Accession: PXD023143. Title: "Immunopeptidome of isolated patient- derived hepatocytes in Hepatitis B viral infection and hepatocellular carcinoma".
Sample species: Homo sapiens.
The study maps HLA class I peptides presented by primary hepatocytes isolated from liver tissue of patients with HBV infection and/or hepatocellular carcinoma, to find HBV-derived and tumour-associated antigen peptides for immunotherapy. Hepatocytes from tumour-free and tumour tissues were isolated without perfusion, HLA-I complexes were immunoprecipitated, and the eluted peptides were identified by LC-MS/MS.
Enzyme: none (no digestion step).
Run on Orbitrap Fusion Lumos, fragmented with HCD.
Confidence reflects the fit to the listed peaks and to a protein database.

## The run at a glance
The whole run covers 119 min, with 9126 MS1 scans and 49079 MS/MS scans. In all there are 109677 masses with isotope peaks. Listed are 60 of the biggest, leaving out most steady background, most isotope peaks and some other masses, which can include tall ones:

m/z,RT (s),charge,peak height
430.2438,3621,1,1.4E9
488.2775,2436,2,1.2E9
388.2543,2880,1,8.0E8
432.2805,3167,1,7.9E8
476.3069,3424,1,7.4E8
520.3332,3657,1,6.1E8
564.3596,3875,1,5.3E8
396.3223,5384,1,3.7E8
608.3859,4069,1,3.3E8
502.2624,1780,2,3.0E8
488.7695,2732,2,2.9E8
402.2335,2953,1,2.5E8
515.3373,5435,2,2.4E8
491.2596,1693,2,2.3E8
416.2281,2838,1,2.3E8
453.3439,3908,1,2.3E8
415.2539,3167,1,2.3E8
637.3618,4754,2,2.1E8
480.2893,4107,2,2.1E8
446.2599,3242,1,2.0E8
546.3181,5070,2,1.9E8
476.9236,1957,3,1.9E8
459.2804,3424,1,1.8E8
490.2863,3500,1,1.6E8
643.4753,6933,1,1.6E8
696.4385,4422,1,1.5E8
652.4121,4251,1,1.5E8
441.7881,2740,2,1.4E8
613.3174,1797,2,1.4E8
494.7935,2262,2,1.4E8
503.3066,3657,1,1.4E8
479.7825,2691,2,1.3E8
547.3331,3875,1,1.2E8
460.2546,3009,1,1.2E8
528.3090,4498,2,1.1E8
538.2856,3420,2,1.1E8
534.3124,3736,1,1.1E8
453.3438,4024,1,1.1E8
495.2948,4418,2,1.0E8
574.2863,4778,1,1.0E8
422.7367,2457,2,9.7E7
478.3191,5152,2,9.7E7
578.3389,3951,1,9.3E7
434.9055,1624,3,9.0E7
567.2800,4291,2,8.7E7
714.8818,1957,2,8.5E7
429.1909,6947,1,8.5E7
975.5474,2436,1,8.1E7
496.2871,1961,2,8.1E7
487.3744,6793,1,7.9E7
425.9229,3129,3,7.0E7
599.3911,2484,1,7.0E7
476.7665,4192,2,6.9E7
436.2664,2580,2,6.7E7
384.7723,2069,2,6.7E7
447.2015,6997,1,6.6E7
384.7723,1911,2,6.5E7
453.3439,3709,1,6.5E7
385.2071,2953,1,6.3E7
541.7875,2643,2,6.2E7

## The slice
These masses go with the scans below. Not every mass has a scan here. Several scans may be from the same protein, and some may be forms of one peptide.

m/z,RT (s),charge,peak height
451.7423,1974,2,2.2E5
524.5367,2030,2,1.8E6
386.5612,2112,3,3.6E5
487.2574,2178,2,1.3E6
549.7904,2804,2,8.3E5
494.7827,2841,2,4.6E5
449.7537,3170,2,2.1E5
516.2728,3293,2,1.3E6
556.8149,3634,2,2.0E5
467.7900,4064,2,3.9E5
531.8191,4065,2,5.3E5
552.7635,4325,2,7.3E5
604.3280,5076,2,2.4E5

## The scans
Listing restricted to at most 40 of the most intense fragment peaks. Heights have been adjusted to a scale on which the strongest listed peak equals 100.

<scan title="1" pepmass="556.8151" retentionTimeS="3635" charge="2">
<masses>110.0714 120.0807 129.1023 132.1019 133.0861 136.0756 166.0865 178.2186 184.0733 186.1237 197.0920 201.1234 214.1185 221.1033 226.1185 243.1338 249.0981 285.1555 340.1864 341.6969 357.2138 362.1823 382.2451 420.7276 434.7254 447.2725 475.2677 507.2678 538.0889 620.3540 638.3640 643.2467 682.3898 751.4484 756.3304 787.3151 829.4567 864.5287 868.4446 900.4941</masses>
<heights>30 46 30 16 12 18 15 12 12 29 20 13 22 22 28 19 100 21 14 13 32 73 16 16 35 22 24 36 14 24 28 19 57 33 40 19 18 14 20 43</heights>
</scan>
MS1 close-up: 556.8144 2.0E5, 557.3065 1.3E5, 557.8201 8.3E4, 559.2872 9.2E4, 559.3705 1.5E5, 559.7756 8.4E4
Leading candidate: [Gln->pyro-Glu]-QHIIAGQHIL - very high, 99%
Source protein: Stabilin-1 (STAB1, Q9NY15)
Matched peaks: imm H at 110.0714; y1 at 132.1019; a2 at 221.1033; b2 at 249.0981; b3 at 362.1823; y3 at 382.2451; b8²⁺ at 434.7254; a4 at 447.2725; b4 at 475.2677; y6 at 638.3640; y7 at 751.4484; y8 at 864.5287; b8 at 868.4446

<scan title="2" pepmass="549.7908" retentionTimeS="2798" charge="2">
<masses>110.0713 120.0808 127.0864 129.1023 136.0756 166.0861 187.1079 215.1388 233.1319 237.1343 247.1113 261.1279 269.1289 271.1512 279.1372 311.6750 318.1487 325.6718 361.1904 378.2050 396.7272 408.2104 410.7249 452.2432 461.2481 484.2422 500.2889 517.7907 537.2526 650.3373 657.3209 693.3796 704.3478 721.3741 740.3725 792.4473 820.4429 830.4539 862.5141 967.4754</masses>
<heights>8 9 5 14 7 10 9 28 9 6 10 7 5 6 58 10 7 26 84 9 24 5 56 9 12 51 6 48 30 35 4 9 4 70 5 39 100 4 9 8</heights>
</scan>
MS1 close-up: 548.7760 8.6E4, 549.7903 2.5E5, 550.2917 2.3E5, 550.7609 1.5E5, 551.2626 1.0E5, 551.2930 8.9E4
Leading candidate: NRHEIAVM[Oxidation]L - very high, 99%
Source protein: 26S proteasome non-ATPase regulatory subunit 10 (PSMD10, O75832)
Matched peaks: imm H at 110.0713; y2-CH4SO at 215.1388; int(VM[Oxidation]) at 247.1113; y2-H2O at 261.1279; b4²⁺ at 269.1289; b2 at 271.1512; y2 at 279.1372; int(AVM[Oxidation]) at 318.1487; b5²⁺ at 325.6718; b6²⁺ at 361.1904; y3 at 378.2050; b3 at 408.2104; b7²⁺ at 410.7249; b8²⁺ at 484.2422; prec-CH4SO²⁺ at 517.7907; b4 at 537.2526; b5 at 650.3373; a6 at 693.3796; b6-NH3 at 704.3478; b6 at 721.3741; a7 at 792.4473; b7 at 820.4429; b8 at 967.4754

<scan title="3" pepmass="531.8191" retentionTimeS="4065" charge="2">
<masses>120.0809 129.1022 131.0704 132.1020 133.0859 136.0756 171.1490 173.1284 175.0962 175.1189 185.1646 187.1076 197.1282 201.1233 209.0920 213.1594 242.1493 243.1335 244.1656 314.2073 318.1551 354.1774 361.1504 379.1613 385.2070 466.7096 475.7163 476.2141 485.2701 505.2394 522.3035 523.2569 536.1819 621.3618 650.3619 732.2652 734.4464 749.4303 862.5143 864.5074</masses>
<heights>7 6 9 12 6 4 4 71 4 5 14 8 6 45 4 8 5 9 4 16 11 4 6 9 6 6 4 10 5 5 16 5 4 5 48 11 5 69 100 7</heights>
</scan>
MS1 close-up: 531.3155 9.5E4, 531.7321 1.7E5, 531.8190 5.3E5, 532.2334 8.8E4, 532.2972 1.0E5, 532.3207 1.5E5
Leading candidate: TVIVQSFLR - very high, 99%
Source protein: PCI domain-containing protein 2 (PCID2, Q5JVF3)
Matched peaks: imm F at 120.0809; a2 at 173.1284; y1 at 175.1189; int(VI-CO) at 185.1646; b2 at 201.1233; int(VI) at 213.1594; b3 at 314.2073; y4 at 522.3035; y5 at 650.3619; y6 at 749.4303; y7 at 862.5143

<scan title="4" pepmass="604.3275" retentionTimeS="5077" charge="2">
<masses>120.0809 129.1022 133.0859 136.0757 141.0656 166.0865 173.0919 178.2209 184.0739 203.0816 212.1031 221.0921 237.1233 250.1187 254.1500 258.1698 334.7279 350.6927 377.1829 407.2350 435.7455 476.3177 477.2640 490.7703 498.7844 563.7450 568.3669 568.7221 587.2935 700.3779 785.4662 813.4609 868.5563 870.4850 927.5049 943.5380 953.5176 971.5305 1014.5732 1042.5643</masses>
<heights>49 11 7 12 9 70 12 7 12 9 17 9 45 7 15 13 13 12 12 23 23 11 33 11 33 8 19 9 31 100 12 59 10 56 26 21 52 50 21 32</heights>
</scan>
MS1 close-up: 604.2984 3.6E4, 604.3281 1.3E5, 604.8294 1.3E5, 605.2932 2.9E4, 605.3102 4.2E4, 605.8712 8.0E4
Leading candidate: RPFADLLGTAF - very high, 99%
Source protein: WD repeat- and FYVE domain-containing protein 4 (WDFY4, Q6ZS81)
Matched peaks: imm F at 120.0809; y1 at 166.0865; int(TA) at 173.0919; y2 at 237.1233; b6²⁺ at 350.6927; y4-H2O at 377.1829; b7²⁺ at 407.2350; b8²⁺ at 435.7455; b9-H2O²⁺ at 477.2640; b5 at 587.2935; b6 at 700.3779; a7 at 785.4662; b7 at 813.4609; b8 at 870.4850; a9 at 943.5380; b9-H2O at 953.5176; b9 at 971.5305; a10 at 1014.5732; b10 at 1042.5643

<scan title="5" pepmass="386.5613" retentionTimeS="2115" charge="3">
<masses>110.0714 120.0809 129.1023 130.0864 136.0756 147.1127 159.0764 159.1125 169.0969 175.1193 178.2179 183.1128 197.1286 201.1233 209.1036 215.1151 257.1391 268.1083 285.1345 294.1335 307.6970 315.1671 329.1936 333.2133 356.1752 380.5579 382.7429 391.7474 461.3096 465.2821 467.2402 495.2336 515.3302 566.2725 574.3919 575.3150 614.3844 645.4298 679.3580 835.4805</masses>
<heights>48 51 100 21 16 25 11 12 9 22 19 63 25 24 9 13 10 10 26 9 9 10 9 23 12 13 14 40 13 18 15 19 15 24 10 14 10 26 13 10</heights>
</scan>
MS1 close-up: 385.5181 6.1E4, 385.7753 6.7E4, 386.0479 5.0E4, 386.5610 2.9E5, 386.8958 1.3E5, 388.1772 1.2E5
Leading candidate: EVFHAIKSVK - very high, 99%
Source protein: Coatomer subunit beta (COPB1, P53618)
Matched peaks: imm H at 110.0714; imm F at 120.0809; y1-H2O at 129.1023; y1-NH3 at 130.0864; y1 at 147.1127; a2 at 201.1233; int(HA) at 209.1036; int(FH-CO) at 257.1391; int(FH) at 285.1345; y3 at 333.2133; prec-H2O³⁺ at 380.5579; y7-H2O²⁺ at 382.7429; y7²⁺ at 391.7474; y4 at 461.3096; y8²⁺ at 465.2821; b4-H2O at 495.2336; b5-H2O at 566.2725; y5 at 574.3919; y6 at 645.4298; b6-H2O at 679.3580

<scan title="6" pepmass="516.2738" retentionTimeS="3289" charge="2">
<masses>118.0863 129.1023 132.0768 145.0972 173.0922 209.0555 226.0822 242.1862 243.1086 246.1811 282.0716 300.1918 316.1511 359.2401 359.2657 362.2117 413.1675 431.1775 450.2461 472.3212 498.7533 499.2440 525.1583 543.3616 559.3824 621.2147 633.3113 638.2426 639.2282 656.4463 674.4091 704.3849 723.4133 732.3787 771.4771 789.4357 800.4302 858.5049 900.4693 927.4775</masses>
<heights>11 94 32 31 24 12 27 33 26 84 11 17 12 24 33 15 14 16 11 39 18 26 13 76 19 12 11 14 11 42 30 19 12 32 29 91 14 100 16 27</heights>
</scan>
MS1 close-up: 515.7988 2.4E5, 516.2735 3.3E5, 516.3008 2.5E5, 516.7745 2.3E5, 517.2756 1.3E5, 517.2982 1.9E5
Leading candidate: NQDDSILKV - very high, 99%
Source protein: Tyrosine-protein kinase receptor UFO (AXL, P30530)
Matched peaks: y1 at 118.0863; b2-NH3 at 226.0822; b2 at 243.1086; y2 at 246.1811; int(DSI) at 316.1511; y3 at 359.2657; int(DDSI) at 431.1775; y8-H2O²⁺ at 450.2461; y5 at 559.3824; y6 at 674.4091; y7 at 789.4357; y8-NH3 at 900.4693

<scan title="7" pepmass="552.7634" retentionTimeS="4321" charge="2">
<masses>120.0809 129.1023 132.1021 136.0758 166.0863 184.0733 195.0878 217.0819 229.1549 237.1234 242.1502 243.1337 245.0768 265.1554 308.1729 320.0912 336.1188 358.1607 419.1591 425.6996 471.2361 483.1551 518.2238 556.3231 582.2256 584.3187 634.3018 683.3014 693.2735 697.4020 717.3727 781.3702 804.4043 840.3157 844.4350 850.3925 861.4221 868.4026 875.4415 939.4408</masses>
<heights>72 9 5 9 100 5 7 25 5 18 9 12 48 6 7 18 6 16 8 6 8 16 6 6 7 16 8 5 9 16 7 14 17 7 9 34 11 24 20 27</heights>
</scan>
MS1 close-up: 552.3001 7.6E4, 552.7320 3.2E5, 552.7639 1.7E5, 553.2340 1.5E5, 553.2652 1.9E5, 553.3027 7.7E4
Leading candidate: KPM[Oxidation]GFGFSAF - high, 90%
Source protein: Stabilin-1 (STAB1, Q9NY15)
Matched peaks: imm F at 120.0809; y1 at 166.0863; y2 at 237.1234; b8-H2O²⁺ at 425.6996; b6 at 634.3018; b7-CH4SO at 717.3727; b7 at 781.3702; b8-CH4SO at 804.4043; b8-H2O at 850.3925; b8 at 868.4026; b9-CH4SO at 875.4415; b9 at 939.4408

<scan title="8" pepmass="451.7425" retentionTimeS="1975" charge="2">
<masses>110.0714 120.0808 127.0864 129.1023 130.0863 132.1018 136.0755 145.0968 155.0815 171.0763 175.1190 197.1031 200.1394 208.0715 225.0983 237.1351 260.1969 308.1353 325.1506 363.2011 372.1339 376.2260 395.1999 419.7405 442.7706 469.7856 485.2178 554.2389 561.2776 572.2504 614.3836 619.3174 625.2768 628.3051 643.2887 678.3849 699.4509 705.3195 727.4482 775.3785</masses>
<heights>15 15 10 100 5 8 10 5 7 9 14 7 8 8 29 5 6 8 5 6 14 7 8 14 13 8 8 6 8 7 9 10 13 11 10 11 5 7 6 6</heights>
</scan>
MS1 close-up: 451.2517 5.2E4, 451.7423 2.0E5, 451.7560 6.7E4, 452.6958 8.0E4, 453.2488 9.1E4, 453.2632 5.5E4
Leading candidate: SHM[Oxidation]LSAKL - very high, 99%
Source protein: Coatomer subunit beta (COPB1, P53618)
Matched peaks: imm H at 110.0714; y1 at 132.1018; a2 at 197.1031; b2 at 225.0983; y2 at 260.1969; b3-CH4SO at 308.1353; b3 at 372.1339; prec-CH4SO²⁺ at 419.7405; b4 at 485.2178; b5-H2O at 554.2389; b5 at 572.2504; y6-CH4SO at 614.3836; b6-H2O at 625.2768; b6 at 643.2887; y6 at 678.3849

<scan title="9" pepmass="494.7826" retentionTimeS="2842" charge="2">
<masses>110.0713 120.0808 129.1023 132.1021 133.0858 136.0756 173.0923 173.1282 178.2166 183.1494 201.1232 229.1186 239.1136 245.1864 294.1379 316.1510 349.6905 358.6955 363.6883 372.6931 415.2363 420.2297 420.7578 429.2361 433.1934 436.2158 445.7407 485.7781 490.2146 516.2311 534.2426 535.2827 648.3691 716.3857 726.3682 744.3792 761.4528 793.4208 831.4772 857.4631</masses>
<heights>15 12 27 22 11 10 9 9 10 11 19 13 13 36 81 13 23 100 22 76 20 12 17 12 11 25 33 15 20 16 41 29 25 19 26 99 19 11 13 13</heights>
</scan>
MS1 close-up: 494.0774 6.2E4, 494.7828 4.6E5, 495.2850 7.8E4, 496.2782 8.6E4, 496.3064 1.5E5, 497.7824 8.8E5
Leading candidate: THGHTPIIL - very high, 99%
Source protein: Chromodomain-helicase-DNA-binding protein 6 (CHD6, Q8TD26)
Matched peaks: imm H at 110.0713; y1 at 132.1021; b2 at 239.1136; y2 at 245.1864; b6²⁺ at 316.1510; b7-H2O²⁺ at 363.6883; b7²⁺ at 372.6931; b8-H2O²⁺ at 420.2297; b8²⁺ at 429.2361; b4 at 433.1934; prec-H2O²⁺ at 485.7781; b5-H2O at 516.2311; b5 at 534.2426; a7 at 716.3857; b7-H2O at 726.3682; b7 at 744.3792; b8 at 857.4631

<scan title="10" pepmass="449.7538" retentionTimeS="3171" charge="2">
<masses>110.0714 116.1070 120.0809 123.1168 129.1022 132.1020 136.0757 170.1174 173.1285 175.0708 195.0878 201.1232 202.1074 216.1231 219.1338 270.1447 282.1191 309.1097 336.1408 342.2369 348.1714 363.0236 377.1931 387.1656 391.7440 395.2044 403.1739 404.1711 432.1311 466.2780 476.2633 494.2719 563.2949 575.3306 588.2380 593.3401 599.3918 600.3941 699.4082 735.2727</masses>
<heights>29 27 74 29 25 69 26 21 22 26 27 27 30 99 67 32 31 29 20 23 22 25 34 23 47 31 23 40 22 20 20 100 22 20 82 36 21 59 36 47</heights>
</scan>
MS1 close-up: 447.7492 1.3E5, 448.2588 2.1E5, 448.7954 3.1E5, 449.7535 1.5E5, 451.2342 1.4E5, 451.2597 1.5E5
Leading candidate: GHSIVVSSL - very high, 99%
Source protein: TELO2-interacting protein 1 homolog (TTI1, O43156)
Matched peaks: imm H at 110.0714; y1 at 132.1020; b2 at 195.0878; y2-H2O at 201.1232; y2 at 219.1338; b3 at 282.1191; b4-H2O at 377.1931; b4 at 395.2044; a5 at 466.2780; b5-H2O at 476.2633; b5 at 494.2719; b6-H2O at 575.3306; b6 at 593.3401

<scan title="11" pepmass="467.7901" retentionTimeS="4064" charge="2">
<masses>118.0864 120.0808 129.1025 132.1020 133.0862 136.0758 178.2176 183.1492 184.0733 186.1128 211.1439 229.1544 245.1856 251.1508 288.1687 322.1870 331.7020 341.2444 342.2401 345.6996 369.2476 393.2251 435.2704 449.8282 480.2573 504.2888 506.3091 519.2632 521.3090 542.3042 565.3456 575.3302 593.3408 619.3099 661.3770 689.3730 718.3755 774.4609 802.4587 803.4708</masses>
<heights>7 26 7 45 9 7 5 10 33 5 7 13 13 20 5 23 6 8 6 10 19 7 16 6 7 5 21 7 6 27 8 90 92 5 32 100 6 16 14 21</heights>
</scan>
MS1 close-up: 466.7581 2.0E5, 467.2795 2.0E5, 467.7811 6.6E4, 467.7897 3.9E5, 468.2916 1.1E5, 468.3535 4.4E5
Leading candidate: IHALASPLL - very high, 99%
Source protein: Stabilin-1 (STAB1, Q9NY15)
Matched peaks: y1 at 132.1020; int(PL-CO) at 183.1492; int(PL) at 211.1439; y2 at 245.1856; b2 at 251.1508; b6-H2O²⁺ at 288.1687; b3 at 322.1870; y3 at 342.2401; b7²⁺ at 345.6996; int(HALA) at 393.2251; b4 at 435.2704; b5 at 506.3091; a6 at 565.3456; b6-H2O at 575.3302; b6 at 593.3408; b8 at 803.4708

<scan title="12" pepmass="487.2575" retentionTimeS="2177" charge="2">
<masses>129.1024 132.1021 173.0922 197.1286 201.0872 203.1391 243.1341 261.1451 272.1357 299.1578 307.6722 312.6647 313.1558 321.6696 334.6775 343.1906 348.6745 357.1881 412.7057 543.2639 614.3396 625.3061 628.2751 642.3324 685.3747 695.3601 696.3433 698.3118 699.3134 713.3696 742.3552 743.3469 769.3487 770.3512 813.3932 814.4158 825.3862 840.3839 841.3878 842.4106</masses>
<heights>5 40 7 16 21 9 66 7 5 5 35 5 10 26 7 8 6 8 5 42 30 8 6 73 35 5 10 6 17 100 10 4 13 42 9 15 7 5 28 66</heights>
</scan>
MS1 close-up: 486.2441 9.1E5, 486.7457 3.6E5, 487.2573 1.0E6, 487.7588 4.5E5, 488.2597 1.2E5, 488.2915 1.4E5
Leading candidate: QRSGNVAEL - very high, 99%
Source protein: Nuclear autoantigenic sperm protein (NASP, P49321)
Matched peaks: y1 at 132.1021; int(AE-CO) at 173.0922; int(AE) at 201.0872; y2-H2O at 243.1341; y2 at 261.1451; b5²⁺ at 272.1357; b6-H2O²⁺ at 312.6647; b6-NH3²⁺ at 313.1558; b6²⁺ at 321.6696; b7-NH3²⁺ at 348.6745; b7²⁺ at 357.1881; b8-H2O²⁺ at 412.7057; b5 at 543.2639; a6 at 614.3396; b6-NH3 at 625.3061; b6 at 642.3324; a7 at 685.3747; b7-H2O at 695.3601; b7-NH3 at 696.3433; b7 at 713.3696; a8 at 814.4158; b8-NH3 at 825.3862; b8 at 842.4106

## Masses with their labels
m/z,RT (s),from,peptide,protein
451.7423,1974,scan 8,SHM[Oxidation]LSAKL,COPB1
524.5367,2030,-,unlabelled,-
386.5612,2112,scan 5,EVFHAIKSVK,COPB1
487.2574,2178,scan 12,QRSGNVAEL,NASP
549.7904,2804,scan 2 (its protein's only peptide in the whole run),NRHEIAVM[Oxidation]L,PSMD10 (rests on one peptide)
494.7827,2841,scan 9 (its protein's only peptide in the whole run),THGHTPIIL,CHD6 (rests on one peptide)
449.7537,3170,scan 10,GHSIVVSSL,TTI1
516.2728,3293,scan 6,NQDDSILKV,AXL
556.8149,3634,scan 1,[Gln->pyro-Glu]-QHIIAGQHIL,STAB1
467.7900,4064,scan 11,IHALASPLL,STAB1
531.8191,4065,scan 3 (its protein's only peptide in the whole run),TVIVQSFLR,PCID2 (rests on one peptide)
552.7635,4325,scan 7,KPM[Oxidation]GFGFSAF,STAB1
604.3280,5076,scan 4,RPFADLLGTAF,WDFY4

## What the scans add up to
- Scans 1, 7 and 11: 3 peptides of Stabilin-1 (STAB1, Q9NY15). These scans cover residues 423-432, 2452-2460 and 2504-2513 of its 2570 residues.
- Scans 5 and 8: 2 peptides of Coatomer subunit beta (COPB1, P53618). These scans cover residues 444-453 and 640-647 of its 953 residues.